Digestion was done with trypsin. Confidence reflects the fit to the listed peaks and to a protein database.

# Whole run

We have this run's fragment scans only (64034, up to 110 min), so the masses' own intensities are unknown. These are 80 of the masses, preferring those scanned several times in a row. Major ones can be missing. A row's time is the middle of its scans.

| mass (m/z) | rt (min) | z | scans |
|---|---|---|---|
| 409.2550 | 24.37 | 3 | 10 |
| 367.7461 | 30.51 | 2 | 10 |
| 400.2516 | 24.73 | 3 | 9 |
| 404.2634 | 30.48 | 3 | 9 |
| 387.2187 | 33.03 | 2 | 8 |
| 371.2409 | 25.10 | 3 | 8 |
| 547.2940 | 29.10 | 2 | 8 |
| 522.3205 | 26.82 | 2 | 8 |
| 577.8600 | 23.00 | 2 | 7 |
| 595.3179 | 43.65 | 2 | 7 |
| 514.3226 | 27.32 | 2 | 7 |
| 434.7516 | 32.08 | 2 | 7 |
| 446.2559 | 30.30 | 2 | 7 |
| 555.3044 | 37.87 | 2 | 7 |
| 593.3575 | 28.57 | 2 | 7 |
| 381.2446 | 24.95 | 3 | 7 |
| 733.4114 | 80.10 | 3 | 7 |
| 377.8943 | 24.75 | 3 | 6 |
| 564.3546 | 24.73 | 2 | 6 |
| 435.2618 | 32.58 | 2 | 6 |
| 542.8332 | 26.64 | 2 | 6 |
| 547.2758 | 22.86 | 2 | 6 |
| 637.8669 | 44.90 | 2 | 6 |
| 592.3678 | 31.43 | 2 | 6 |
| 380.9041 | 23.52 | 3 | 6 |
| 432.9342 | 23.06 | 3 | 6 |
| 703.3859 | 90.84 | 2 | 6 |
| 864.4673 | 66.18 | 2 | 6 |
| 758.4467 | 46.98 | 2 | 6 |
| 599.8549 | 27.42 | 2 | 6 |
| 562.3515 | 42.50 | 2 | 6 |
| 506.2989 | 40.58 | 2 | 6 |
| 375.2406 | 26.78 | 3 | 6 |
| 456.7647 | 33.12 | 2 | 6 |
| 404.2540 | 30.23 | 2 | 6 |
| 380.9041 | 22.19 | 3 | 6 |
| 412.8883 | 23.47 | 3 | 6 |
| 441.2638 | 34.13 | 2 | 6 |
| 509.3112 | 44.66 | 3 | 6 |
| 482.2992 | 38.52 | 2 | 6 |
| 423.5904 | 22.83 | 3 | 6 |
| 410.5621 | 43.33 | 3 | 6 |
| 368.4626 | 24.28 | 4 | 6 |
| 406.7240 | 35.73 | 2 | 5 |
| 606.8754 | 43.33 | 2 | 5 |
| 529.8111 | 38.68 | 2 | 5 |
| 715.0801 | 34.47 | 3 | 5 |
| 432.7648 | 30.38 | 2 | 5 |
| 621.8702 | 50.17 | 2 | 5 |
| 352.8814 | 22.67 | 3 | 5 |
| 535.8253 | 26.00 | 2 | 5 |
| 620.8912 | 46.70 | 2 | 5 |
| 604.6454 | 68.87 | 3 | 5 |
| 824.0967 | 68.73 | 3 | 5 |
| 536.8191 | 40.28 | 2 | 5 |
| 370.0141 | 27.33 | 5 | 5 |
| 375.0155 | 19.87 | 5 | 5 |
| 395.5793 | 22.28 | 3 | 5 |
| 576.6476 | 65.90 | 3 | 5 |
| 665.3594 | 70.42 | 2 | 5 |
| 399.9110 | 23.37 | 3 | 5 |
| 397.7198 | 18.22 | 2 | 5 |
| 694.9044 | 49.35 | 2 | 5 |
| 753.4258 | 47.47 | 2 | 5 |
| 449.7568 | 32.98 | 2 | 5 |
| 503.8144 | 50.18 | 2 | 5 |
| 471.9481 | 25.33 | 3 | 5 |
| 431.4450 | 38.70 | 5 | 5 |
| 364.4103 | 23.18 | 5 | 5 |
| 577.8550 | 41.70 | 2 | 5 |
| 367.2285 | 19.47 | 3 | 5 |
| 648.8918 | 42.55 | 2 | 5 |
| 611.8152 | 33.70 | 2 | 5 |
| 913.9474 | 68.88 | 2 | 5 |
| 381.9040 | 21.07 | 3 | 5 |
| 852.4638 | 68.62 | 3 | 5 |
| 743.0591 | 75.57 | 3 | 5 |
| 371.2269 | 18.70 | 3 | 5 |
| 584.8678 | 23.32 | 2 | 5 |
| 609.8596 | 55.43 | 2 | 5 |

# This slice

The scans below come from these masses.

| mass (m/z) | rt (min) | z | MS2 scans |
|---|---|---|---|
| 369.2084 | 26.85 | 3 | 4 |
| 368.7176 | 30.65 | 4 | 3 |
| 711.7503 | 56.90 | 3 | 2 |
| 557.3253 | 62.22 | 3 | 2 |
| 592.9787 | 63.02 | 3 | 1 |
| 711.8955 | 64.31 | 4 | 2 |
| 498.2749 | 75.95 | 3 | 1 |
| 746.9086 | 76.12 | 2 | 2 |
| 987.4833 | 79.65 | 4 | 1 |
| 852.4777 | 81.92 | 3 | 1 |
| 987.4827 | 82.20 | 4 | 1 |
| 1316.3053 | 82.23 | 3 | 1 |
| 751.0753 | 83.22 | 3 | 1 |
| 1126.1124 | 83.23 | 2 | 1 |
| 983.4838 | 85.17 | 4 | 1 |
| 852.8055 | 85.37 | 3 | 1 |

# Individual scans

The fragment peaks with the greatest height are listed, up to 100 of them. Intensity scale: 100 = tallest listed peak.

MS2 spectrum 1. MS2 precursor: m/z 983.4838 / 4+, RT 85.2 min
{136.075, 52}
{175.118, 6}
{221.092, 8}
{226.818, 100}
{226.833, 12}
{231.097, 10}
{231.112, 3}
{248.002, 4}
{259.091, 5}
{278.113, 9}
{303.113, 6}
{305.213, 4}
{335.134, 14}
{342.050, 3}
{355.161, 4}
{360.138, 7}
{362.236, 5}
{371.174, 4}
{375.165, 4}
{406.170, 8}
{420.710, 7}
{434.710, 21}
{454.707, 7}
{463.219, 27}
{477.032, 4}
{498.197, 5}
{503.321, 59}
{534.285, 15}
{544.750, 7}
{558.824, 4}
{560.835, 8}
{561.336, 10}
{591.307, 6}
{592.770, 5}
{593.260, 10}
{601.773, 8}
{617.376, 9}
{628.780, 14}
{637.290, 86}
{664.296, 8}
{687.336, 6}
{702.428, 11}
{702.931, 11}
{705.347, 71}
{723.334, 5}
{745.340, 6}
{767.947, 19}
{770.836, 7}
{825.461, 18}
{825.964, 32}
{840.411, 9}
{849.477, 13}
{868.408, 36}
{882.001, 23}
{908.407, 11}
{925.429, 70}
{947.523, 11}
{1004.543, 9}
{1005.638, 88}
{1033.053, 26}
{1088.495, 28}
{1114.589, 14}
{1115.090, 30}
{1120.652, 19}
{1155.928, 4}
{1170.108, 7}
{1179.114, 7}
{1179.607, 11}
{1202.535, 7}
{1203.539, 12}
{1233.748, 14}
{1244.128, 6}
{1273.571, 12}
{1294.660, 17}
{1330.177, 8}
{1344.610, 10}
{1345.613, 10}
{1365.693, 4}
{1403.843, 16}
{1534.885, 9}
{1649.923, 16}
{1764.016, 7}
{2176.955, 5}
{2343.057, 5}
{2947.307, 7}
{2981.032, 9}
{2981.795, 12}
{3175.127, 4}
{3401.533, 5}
Best hit: [TMTpro]-GGDGNYGYNAATEEYGNMIDMGILDPTK[TMTpro]VTR
Confidence: 0.99
Other contenders: -
Peak identities: Y immonium (136.075), y1 (175.118), internal YG (221.092), internal TE (231.097), internal EE (259.091), internal NY (278.113), internal GNM (303.113), tag ion (305.213), internal GNY (335.134), internal TEE (360.138), b1 (362.236), internal GYNA (406.170), internal NYGY (498.197), y6(2+) (503.321), b3 (534.285), y7(2+) (560.835), y7(2+) iso1 (561.336), b4 (591.307), y8(2+) (617.376), b5-18 (687.336), y10(2+) (702.428), y10(2+) iso1 (702.931), b5 (705.347), y11(2+) (767.947), y12(2+) (825.461), y12(2+) iso1 (825.964), a6 (840.411), b6 (868.408), y13(2+) (882.001), b7-17 (908.407), b7 (925.429), y14(2+) (947.523), y15(2+) (1004.543), y6 (1005.638), y16(2+) (1033.053), b8 (1088.495), y17(2+) (1114.589), y17(2+) iso1 (1115.090), y7 (1120.652), y18-18(2+) (1170.108), y18(2+) (1179.114), y18(2+) iso1 (1179.607), b9 (1202.535), y8 (1233.748), b10 (1273.571), b11 (1344.610), b11 iso1 (1345.613), y10 (1403.843), y11 (1534.885), y12 (1649.923)

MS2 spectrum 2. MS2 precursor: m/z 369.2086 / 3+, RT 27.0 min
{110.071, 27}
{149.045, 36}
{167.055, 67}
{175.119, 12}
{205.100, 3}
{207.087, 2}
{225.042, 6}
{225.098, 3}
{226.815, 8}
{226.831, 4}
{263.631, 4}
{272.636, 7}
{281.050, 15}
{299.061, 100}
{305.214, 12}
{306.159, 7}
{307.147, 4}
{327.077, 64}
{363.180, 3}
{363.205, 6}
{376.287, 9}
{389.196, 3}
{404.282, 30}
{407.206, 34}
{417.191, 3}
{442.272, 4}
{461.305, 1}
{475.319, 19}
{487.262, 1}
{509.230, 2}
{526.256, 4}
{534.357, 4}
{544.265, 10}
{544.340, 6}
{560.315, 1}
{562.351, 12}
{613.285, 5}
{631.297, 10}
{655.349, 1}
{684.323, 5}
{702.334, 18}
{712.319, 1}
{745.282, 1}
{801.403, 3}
Best hit: [TMTpro]-VASHTMR
Confidence: 0.99
Other contenders: -
Peak identities: H immonium (110.071), y1 (175.119), internal SH-18 (207.087), internal SH (225.098), y4-18(2+) (263.631), y4(2+) (272.636), tag ion (305.214), y2 (306.159), y5-18(2+) (307.147), parent-18(3+) (363.205), a1 (376.287), y3-18 (389.196), b1 (404.282), y3 (407.206), b2 (475.319), y4-18 (526.256), a3 (534.357), y4 (544.265), b3-18 (544.340), b3 (562.351), y5-18 (613.285), y5 (631.297), y6-18 (684.323), y6 (702.334)

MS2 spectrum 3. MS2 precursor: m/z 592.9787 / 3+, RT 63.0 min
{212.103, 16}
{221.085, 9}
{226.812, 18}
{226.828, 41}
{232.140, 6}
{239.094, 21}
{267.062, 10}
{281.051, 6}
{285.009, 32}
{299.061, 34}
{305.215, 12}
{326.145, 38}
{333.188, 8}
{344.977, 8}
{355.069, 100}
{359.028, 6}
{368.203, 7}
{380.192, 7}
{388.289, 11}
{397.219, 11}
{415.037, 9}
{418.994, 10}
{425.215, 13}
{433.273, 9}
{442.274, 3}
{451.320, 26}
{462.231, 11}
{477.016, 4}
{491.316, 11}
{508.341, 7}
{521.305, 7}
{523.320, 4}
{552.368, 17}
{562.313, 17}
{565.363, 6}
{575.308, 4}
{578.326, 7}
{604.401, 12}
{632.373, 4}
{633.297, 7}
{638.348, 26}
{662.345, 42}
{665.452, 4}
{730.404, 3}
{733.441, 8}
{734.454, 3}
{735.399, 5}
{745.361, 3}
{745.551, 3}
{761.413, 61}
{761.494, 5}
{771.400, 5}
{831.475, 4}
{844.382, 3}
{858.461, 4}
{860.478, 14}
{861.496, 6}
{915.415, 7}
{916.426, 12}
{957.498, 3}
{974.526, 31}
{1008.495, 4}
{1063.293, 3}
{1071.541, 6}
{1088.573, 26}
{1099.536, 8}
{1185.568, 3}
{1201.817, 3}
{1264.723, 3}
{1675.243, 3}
Best hit: [TMTpro]-SVLEQPWQSADGR
Confidence: 0.90
Other contenders: -
Peak identities: y2 (232.140), tag ion (305.215), b2 (491.316), b3 (604.401), y6 (633.297), b4 (733.441), b5 (861.496), y8 (916.426)

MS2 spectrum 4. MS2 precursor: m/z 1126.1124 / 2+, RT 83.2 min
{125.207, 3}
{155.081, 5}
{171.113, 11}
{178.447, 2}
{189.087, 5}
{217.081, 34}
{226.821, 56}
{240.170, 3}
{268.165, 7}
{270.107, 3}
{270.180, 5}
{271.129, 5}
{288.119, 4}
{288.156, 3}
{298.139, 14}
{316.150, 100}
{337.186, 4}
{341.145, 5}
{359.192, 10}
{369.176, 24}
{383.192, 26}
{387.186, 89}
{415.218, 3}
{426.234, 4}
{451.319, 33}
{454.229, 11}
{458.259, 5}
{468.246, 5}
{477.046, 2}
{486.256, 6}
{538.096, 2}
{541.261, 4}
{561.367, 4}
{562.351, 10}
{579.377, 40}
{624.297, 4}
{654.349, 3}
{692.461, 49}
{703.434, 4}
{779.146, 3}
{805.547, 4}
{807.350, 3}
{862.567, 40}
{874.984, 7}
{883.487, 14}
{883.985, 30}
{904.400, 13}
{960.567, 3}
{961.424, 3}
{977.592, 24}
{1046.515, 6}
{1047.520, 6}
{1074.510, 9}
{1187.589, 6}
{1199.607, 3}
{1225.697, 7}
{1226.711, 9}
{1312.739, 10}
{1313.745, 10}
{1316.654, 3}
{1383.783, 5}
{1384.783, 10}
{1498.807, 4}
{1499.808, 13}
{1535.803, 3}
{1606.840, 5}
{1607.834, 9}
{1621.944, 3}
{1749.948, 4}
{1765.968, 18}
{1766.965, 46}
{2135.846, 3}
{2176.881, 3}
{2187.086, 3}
Best hit: SEVAVPGIDASTFDGIIQK[TMTpro]
Confidence: 0.99
Other contenders: -
Peak identities: internal PG (155.081), internal VA (171.113), a2 (189.087), b2 (217.081), internal AVP (268.165), internal VAV (270.180), a3 (288.156), b3-18 (298.139), b3 (316.150), a4 (359.192), b4-18 (369.176), internal PGID (383.192), b4 (387.186), y1 (451.319), internal PGIDA (454.229), a5 (458.259), b5-18 (468.246), b5 (486.256), internal PGIDAS (541.261), y2-18 (561.367), y2-17 (562.351), y2 (579.377), y3 (692.461), y4 (805.547), y5 (862.567), y14(2+) (883.487), y14(2+) iso1 (883.985), y6-17 (960.567), y6 (977.592), y8 (1225.697), y8 iso1 (1226.711), y9 (1312.739), y9 iso1 (1313.745), y10 (1383.783), y11 (1498.807), y14 (1765.968)

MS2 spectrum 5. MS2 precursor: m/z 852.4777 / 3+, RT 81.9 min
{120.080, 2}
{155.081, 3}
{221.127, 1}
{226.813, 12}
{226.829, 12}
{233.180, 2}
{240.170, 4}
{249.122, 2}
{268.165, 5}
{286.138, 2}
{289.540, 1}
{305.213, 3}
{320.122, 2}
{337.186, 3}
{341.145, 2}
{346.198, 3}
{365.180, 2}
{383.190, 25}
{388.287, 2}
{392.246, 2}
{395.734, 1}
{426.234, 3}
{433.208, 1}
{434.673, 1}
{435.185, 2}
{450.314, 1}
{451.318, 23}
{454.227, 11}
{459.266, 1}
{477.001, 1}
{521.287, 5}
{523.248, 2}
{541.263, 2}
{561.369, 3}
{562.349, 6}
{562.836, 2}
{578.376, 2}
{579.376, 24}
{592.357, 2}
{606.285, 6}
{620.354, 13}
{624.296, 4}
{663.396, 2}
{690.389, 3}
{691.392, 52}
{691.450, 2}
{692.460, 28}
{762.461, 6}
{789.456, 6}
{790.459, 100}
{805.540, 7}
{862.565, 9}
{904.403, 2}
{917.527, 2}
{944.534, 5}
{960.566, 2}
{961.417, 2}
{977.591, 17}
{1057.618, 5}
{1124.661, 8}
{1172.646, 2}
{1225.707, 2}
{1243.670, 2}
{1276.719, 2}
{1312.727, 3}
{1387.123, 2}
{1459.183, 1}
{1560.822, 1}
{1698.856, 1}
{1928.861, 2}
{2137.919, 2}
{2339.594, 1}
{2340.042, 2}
Relative to scan 4, this peptide measures about 304.20 Da heavier. Shared peaks include that scan's y1, y2, y3, y4, y5, y6, y8 and y9. Shifted by that mass: scan 4's b2 to 521.287, b3 to 620.354, b4 to 691.392, b5 to 790.459.
Best hit: [TMTpro]-SEVAVPGIDASTFDGIIQK[TMTpro]
Confidence: 0.99
Other contenders: -
Peak identities: F immonium (120.080), internal PG (155.081), internal TF-28 (221.127), internal TF (249.122), internal AVP (268.165), internal GID (286.138), tag ion (305.213), internal FDG (320.122), internal PGID (383.190), b1 (392.246), internal FDGI (433.208), y1 (451.318), internal PGIDA (454.227), b2 (521.287), internal PGIDAS (541.263), y2-18 (561.369), y2-17 (562.349), y7(2+) (562.836), y2 (579.376), a3 (592.357), b3 (620.354), a4 (663.396), b4 (691.392), y3 (692.460), a5 (762.461), b5 (790.459), y4 (805.540), y5 (862.565), b7 (944.534), y6-17 (960.566), y6 (977.591), b8 (1057.618), y7 (1124.661), b9 (1172.646), y8 (1225.707), b10 (1243.670), y9 (1312.727), b13-18 (1560.822)

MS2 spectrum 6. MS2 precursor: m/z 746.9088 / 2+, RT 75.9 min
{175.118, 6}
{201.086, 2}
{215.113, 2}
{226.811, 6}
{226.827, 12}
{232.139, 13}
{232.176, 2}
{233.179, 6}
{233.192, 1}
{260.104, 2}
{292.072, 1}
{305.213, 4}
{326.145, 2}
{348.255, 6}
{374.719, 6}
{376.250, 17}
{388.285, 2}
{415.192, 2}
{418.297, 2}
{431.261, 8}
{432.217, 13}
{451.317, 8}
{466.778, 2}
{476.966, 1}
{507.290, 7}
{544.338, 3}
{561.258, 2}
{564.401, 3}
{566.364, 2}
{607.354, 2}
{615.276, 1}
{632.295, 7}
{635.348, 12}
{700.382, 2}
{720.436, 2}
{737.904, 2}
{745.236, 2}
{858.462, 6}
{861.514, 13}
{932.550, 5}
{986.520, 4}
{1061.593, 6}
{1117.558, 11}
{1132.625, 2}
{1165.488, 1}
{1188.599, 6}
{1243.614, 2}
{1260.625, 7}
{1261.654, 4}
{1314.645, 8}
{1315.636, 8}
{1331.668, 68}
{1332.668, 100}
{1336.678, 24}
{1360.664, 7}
Best hit: [TMTpro]-AMQLIAEAEGR
Confidence: 0.99
Other contenders: -
Peak identities: y1 (175.118), y2-17 (215.113), y2 (232.139), tag ion (305.213), a1 (348.255), b1 (376.250), y4-17 (415.192), y4 (432.217), b2 (507.290), y5 (561.258), a3 (607.354), y6-17 (615.276), y6 (632.295), b3 (635.348), parent-18(2+) (737.904), y8 (858.462), b5 (861.514), b6 (932.550), y9 (986.520), b7 (1061.593), y10 (1117.558), b8 (1132.625)

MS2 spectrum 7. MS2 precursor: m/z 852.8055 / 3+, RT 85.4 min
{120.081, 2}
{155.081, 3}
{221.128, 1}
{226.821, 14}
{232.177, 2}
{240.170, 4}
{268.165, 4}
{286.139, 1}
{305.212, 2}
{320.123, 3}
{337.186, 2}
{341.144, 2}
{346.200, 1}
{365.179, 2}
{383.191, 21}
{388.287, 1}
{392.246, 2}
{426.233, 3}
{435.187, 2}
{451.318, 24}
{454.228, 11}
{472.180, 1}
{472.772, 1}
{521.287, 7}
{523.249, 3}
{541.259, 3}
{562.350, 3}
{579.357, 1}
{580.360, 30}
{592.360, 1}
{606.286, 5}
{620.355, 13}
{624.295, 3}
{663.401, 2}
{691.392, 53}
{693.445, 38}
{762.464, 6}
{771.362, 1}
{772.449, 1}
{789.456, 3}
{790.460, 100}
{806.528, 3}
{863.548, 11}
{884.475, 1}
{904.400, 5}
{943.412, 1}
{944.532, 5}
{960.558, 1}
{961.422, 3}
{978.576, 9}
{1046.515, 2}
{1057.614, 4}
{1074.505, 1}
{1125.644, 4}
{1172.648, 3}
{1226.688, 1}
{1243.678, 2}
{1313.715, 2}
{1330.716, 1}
Compared with scan 5, this peptide measures about 0.98 Da heavier. Shared peaks include scan 5's b3, b4, b5, b7, b8, b9, b10 and y1. Moved by the same mass: scan 5's y2 to 580.360, y3 to 693.445, y4 to 806.528, y5 to 863.548, y6 to 978.576.
Best hit: [TMTpro]-SEVAVPGIDASTFDGIIQ[Deamidated]K[TMTpro]
Confidence: 0.99
Other contenders: -
Peak identities: F immonium (120.081), internal PG (155.081), internal AVP (268.165), internal GID (286.139), tag ion (305.212), internal FDG (320.123), internal PGID (383.191), b1 (392.246), y1 (451.318), internal PGIDA (454.228), b2 (521.287), internal PGIDAS (541.259), y2-18 (562.350), y2 (580.360), a3 (592.360), b3 (620.355), a4 (663.401), b4 (691.392), y3 (693.445), a5 (762.464), b5-18 (772.449), b5 (790.460), y4 (806.528), y5 (863.548), b7 (944.532), y6-18 (960.558), y6 (978.576), b8 (1057.614), y7 (1125.644), b9 (1172.648), y8 (1226.688), b10 (1243.678), y9 (1313.715), b11 (1330.716)

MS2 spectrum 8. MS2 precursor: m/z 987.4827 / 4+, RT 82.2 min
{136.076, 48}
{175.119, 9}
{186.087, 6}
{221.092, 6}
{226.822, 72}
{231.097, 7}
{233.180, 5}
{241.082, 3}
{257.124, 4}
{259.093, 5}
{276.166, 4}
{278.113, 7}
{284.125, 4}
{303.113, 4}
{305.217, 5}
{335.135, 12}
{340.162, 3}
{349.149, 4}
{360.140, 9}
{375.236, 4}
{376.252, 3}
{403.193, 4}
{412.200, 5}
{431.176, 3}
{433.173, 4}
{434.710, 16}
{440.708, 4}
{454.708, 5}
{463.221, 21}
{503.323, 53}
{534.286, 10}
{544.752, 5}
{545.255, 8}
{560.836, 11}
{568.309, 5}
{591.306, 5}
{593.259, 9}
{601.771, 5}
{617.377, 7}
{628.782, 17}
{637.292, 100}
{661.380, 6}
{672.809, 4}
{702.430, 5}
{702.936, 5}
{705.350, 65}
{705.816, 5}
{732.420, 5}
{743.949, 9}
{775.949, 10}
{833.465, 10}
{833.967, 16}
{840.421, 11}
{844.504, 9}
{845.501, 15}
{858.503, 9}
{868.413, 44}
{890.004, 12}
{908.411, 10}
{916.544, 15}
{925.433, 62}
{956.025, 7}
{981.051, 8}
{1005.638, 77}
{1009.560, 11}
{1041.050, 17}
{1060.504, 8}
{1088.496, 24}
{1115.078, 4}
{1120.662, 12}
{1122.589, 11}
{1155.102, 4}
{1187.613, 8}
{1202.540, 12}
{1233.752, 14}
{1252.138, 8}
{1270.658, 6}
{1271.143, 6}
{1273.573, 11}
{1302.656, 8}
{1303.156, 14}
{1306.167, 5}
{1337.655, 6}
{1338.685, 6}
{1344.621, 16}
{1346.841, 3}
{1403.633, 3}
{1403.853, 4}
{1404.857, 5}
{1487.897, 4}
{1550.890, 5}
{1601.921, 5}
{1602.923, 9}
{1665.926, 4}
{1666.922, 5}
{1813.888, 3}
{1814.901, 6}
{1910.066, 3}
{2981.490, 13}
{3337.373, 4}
Relative to scan 1, this peptide measures about 16.00 Da heavier. Shared peaks include that scan's y6, y6(2+), y7, y7(2+), y8, y8(2+), y10 and y10(2+). Moved by the same mass, divided by the ion's charge: scan 1's y11 to 1550.890, y11(2+) to 775.949, y12 to 1665.926, y12(2+) to 833.465, y13(2+) to 890.004.
Best hit: [TMTpro]-GGDGNYGYNAATEEYGNMIDM[Oxidation]GILDPTK[TMTpro]VTR
Confidence: 0.99
Other contenders: -
Peak identities: Y immonium (136.076), y1 (175.119), internal NA (186.087), internal YG (221.092), internal TE (231.097), internal EE-18 (241.082), internal NAA (257.124), internal EE (259.093), y2 (276.166), internal NY (278.113), internal GNM (303.113), tag ion (305.217), internal GNY (335.135), internal YNA (349.149), internal TEE (360.140), y3 (375.236), internal ATEE (431.176), internal IDM[Oxidation]G (433.173), y6(2+) (503.323), b3 (534.286), y7(2+) (560.836), b4 (591.306), y8(2+) (617.377), y10(2+) (702.430), y10(2+) iso1 (702.936), b5 (705.350), y11-64(2+) (743.949), y11(2+) (775.949), y12(2+) (833.465), y12(2+) iso1 (833.967), a6 (840.421), b6 (868.413), y13(2+) (890.004), b7-17 (908.411), b7 (925.433), y6 (1005.638), y16(2+) (1041.050), a8 (1060.504), b8 (1088.496), y7 (1120.662), y17(2+) (1122.589), b9 (1202.540), y8 (1233.752), b10 (1273.573), b11 (1344.621), y9 (1346.841), y10 (1403.853), y10 iso1 (1404.857), y11 (1550.890), y12-64 (1601.921), y12-64 iso1 (1602.923), y12 (1665.926), y12 iso1 (1666.922)

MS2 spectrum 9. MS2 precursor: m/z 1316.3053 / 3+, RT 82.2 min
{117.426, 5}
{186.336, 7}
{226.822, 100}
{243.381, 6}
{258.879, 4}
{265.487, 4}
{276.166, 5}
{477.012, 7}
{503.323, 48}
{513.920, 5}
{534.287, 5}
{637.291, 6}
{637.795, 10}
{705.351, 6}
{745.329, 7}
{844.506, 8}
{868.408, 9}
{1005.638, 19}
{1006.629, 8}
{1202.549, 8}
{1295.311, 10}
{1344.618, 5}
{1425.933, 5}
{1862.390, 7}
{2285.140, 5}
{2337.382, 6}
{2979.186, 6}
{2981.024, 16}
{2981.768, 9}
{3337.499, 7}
Best hit: [TMTpro]-GGDGNYGYNAATEEYGNMIDM[Oxidation]GILDPTK[TMTpro]VTR
Confidence: 0.35
Other contenders: [TMTpro]-GGDGNYGYNAATEEYGNM[Oxidation]IDMGILDPTK[TMTpro]VTR, probability 0.25
The site of the modification is ambiguous.
Peak identities (first sequence): y2 (276.166), y6(2+) (503.323), b3 (534.287), b5 (705.351), b6 (868.408), y6 (1005.638), b9 (1202.549), b11 (1344.618)

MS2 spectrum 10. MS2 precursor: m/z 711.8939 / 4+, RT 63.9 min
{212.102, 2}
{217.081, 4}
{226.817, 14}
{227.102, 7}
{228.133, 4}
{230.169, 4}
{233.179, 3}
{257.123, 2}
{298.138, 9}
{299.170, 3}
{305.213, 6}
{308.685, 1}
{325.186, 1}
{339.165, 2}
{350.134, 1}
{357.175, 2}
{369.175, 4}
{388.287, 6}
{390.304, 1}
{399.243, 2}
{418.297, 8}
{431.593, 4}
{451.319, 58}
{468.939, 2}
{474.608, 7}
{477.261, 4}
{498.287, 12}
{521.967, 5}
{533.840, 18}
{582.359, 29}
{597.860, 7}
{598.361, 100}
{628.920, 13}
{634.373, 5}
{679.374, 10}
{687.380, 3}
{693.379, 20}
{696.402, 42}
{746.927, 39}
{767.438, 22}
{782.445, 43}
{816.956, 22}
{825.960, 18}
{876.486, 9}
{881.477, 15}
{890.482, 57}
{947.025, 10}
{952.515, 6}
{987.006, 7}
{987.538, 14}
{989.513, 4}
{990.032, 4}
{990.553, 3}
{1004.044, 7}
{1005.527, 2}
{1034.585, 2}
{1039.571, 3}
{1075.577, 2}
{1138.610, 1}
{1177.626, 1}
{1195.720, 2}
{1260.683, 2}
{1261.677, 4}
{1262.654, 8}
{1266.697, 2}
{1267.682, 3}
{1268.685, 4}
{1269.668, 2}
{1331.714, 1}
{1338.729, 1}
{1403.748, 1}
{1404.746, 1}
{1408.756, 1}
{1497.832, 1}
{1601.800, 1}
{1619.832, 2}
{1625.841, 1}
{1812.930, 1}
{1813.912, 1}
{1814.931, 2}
Best hit: [TMTpro]-LSEK[TMTpro]EPEAASELNAANMK[TMTpro]
Confidence: 0.99
Other contenders: -
Peak identities: internal SE (217.081), internal EP (227.102), internal LN (228.133), internal NAA (257.123), internal PEA (298.138), internal LNA (299.170), tag ion (305.213), internal ELN-18 (339.165), internal ELN (357.175), internal PEAA (369.175), a1 (390.304), b1 (418.297), y1 (451.319), b4(2+) (533.840), y2 (582.359), b5(2+) (598.361), b3 (634.373), y3-17 (679.374), y3 (696.402), b8(2+) (746.927), y4 (767.438), b9(2+) (782.445), b10-18(2+) (816.956), b10(2+) (825.960), b11-18(2+) (881.477), b11(2+) (890.482), b12(2+) (947.025), y6 (952.515), b13(2+) (1004.044), b14(2+) (1039.571), y8-17 (1177.626), b5 (1195.720)

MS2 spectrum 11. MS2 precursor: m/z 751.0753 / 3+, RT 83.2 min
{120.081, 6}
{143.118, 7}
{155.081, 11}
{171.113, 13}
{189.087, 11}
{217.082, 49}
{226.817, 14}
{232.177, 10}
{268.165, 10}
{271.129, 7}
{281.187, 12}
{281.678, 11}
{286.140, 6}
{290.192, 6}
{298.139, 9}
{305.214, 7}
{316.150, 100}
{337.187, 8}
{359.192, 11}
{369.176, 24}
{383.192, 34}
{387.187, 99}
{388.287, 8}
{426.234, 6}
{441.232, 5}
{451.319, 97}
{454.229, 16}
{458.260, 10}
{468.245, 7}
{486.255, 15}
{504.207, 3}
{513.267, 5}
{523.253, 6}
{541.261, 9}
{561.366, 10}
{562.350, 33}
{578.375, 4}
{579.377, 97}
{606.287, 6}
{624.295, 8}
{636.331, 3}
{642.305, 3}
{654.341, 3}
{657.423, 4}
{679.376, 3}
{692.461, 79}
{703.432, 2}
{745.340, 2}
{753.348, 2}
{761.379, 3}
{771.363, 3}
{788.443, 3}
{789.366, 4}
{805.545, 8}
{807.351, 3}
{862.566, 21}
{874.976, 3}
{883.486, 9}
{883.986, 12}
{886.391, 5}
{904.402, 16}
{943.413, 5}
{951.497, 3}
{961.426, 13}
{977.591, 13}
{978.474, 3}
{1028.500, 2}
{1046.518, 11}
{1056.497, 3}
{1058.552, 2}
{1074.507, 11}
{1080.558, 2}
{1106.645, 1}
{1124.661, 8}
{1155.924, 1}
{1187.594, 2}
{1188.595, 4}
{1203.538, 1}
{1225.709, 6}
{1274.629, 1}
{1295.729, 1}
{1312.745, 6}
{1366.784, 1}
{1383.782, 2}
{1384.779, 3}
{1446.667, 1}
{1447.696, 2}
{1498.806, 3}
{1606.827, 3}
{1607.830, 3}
The same neutral mass as scan 4, in a different charge state and at about the same time. Recurring here: scan 4's y4, y5, y6, y8, y9, y10, y11 and y14(2+).
Best hit: SEVAVPGIDASTFDGIIQK[TMTpro]
Confidence: 0.99
Other contenders: -
Peak identities: F immonium (120.081), internal VA-28 (143.118), internal PG (155.081), internal VA (171.113), a2 (189.087), b2 (217.082), internal AVP (268.165), y2-17(2+) (281.678), internal GID (286.140), y2(2+) (290.192), b3-18 (298.139), tag ion (305.214), b3 (316.150), a4 (359.192), b4-18 (369.176), internal PGID (383.192), b4 (387.187), y1 (451.319), internal PGIDA (454.229), a5 (458.260), b5-18 (468.245), b5 (486.255), internal PGIDAS (541.261), y2-18 (561.366), y2-17 (562.350), y2 (579.377), y3 (692.461), y4 (805.545), y5 (862.566), y14-17(2+) (874.976), y14(2+) (883.486), y14(2+) iso1 (883.986), y6 (977.591), y7-18 (1106.645), y7 (1124.661), y8 (1225.709), b13 (1274.629), y9 (1312.745), y10 (1383.782), y10 iso1 (1384.779), b15 (1446.667), y11 (1498.806)

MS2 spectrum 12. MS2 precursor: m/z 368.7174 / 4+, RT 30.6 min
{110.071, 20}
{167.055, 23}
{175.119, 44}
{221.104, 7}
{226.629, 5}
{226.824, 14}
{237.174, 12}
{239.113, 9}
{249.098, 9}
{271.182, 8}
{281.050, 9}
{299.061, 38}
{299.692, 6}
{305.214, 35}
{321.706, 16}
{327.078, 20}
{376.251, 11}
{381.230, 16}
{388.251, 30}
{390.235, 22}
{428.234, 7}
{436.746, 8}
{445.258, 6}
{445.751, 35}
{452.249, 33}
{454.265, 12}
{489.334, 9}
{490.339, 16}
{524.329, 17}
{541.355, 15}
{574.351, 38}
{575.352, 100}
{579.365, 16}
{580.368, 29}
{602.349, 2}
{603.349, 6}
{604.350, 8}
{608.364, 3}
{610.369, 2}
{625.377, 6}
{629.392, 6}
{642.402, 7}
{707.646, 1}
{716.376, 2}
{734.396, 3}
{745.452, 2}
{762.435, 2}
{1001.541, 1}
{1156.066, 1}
Best hit: [TMTpro]-M[Oxidation]LQHTPIRR
Confidence: 0.99
Other contenders: -
Peak identities: H immonium (110.071), y1 (175.119), y4(2+) (271.182), tag ion (305.214), y5(2+) (321.706), y6-18(2+) (381.230), y6(2+) (390.235), y7-18(2+) (445.258), y7-17(2+) (445.751), b1 (452.249), y7(2+) (454.265), y4-17 (524.329), y4 (541.355), y5-17 (625.377), b3-64 (629.392), y5 (642.402), y6-17 (762.435)

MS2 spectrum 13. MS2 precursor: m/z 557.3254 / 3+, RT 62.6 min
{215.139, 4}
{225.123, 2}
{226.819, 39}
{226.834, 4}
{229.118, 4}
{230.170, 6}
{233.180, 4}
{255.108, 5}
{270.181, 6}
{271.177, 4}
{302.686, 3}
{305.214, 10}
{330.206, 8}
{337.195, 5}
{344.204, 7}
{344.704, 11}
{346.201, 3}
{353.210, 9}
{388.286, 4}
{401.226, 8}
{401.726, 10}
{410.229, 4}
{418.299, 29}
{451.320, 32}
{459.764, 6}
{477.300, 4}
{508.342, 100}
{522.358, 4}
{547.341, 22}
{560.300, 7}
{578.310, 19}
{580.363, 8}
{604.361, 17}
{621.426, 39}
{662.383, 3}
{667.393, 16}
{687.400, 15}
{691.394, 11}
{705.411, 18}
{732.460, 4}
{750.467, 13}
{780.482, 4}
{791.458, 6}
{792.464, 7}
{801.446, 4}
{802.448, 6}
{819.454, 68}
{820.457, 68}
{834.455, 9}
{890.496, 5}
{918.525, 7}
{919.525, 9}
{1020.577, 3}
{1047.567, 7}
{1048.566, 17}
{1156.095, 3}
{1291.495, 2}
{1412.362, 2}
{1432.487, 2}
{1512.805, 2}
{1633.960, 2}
Best hit: [TMTpro]-DGTLQALSEK[TMTpro]
Confidence: 0.99
Other contenders: -
Peak identities: tag ion (305.214), y1 (451.320), b3-18 (560.300), b3 (578.310), y2 (580.363), y3 (667.393), b4 (691.394), y4 (780.482), a5 (791.458), b5-18 (801.446), b5 (819.454), b5 iso1 (820.457), b6 (890.496)

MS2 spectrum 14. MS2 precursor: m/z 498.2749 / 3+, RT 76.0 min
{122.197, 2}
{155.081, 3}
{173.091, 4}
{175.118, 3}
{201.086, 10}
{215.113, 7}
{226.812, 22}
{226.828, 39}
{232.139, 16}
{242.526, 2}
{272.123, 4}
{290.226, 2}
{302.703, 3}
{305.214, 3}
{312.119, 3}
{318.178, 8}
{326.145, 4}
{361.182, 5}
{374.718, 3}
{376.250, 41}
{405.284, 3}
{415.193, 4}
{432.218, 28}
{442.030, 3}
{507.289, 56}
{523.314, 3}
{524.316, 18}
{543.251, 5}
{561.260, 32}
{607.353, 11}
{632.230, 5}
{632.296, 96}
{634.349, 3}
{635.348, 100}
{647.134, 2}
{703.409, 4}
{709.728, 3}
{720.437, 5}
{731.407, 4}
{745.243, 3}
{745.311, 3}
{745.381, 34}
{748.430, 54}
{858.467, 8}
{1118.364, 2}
Same neutral mass as scan 6, in a different charge state and at about the same time. Recurring here: that scan's b2, b3, y1, y2, y4, y5, y6 and y8.
Best hit: [TMTpro]-AMQLIAEAEGR
Confidence: 0.99
Other contenders: -
Peak identities: internal AE-28 (173.091), y1 (175.118), internal AE (201.086), y2-17 (215.113), y2 (232.139), internal AEA (272.123), tag ion (305.214), y3 (361.182), b1 (376.250), y4-17 (415.193), y4 (432.218), b2 (507.289), y5-18 (543.251), y5 (561.260), a3 (607.353), y6 (632.296), b3 (635.348), a4 (720.437), b4-17 (731.407), y7 (745.381), b4 (748.430), y8 (858.467)

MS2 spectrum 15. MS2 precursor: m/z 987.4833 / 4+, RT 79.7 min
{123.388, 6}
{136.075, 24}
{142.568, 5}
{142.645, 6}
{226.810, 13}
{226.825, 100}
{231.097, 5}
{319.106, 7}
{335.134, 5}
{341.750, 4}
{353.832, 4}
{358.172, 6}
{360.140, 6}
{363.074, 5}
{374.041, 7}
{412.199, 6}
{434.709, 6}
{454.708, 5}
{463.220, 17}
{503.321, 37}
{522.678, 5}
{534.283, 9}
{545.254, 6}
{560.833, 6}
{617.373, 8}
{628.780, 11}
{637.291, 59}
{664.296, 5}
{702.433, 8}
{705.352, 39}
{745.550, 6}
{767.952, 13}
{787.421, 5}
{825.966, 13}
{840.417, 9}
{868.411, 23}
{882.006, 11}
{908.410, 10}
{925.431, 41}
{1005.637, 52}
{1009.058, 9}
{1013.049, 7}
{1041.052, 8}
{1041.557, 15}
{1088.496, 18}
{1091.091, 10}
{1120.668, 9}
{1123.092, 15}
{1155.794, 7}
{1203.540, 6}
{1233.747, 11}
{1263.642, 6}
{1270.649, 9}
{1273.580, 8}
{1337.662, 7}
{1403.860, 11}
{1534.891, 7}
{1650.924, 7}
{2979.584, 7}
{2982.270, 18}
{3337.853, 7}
Same precursor as scan 8, but 3 min earlier. A modification may sit on another residue here, which would move the fragments between the two sites. Recurring here: scan 8's y6(2+), y7, y7(2+), y8, y8(2+), y10, y10(2+) and y16(2+).
Best hit: [TMTpro]-GGDGNYGYNAATEEYGNM[Oxidation]IDMGILDPTK[TMTpro]VTR
Confidence: 0.90
Other contenders: -
Peak identities: Y immonium (136.075), internal TE (231.097), internal GNM[Oxidation] (319.106), internal GNY (335.134), internal NAAT (358.172), internal TEE (360.140), y6(2+) (503.321), b3 (534.283), y7(2+) (560.833), y8(2+) (617.373), y10(2+) (702.433), b5 (705.352), y11(2+) (767.952), a6 (840.417), b6 (868.411), y13(2+) (882.006), b7-17 (908.410), b7 (925.431), y6 (1005.637), y16-64(2+) (1009.058), y16(2+) (1041.052), y16(2+) iso1 (1041.557), b8 (1088.496), y7 (1120.668), y8 (1233.747), b10 (1273.580), y21(2+) (1337.662), y10 (1403.860), y11 (1534.891)

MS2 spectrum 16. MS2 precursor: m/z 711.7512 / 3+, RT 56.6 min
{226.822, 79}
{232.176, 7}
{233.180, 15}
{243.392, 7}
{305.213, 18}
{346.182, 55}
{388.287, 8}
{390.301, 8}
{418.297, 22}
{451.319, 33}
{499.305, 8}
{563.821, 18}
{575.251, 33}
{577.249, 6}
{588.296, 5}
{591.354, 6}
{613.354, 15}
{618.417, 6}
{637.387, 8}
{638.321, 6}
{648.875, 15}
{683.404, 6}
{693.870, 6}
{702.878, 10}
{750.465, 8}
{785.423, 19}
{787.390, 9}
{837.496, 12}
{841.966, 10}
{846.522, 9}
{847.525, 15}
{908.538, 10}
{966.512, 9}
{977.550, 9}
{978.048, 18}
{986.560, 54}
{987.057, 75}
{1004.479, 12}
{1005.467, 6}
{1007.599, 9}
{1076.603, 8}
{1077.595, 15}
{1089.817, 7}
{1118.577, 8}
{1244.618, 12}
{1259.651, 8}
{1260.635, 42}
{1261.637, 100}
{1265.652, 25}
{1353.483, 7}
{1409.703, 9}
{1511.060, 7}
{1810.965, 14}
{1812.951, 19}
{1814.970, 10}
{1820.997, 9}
Best hit: [TMTpro]-MK[TMTpro]EEVASGQ[Deamidated]IK[TMTpro]
Confidence: 0.95
Other contenders: -
Peak identities: tag ion (305.213), y1 (451.319), b3(2+) (499.305), b4(2+) (563.821), b5(2+) (613.354), b6(2+) (648.875), y4 (750.465), b9(2+) (785.423), y5 (837.496), b10(2+) (841.966), y6 (908.538), y7 (1007.599)

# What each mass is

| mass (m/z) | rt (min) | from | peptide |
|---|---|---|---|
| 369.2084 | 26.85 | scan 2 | [TMTpro]-VASHTMR |
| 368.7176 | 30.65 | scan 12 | [TMTpro]-M[Oxidation]LQHTPIRR |
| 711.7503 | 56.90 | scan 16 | [TMTpro]-MK[TMTpro]EEVASGQ[Deamidated]IK[TMTpro] |
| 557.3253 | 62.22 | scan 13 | [TMTpro]-DGTLQALSEK[TMTpro] |
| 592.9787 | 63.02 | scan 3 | [TMTpro]-SVLEQPWQSADGR |
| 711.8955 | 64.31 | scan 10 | [TMTpro]-LSEK[TMTpro]EPEAASELNAANMK[TMTpro] |
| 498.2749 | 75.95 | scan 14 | [TMTpro]-AMQLIAEAEGR |
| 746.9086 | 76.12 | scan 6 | [TMTpro]-AMQLIAEAEGR |
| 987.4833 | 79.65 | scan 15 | [TMTpro]-GGDGNYGYNAATEEYGNM[Oxidation]IDMGILDPTK[TMTpro]VTR |
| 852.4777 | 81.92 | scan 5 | [TMTpro]-SEVAVPGIDASTFDGIIQK[TMTpro] |
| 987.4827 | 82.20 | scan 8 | [TMTpro]-GGDGNYGYNAATEEYGNMIDM[Oxidation]GILDPTK[TMTpro]VTR |
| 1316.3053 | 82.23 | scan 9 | [TMTpro]-GGDGNYGYNAATEEYGNMIDM[Oxidation]GILDPTK[TMTpro]VTR (only a guess) |
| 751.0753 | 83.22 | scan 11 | SEVAVPGIDASTFDGIIQK[TMTpro] |
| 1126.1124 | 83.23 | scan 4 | SEVAVPGIDASTFDGIIQK[TMTpro] |
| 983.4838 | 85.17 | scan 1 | [TMTpro]-GGDGNYGYNAATEEYGNMIDMGILDPTK[TMTpro]VTR |
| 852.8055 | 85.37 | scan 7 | [TMTpro]-SEVAVPGIDASTFDGIIQ[Deamidated]K[TMTpro] |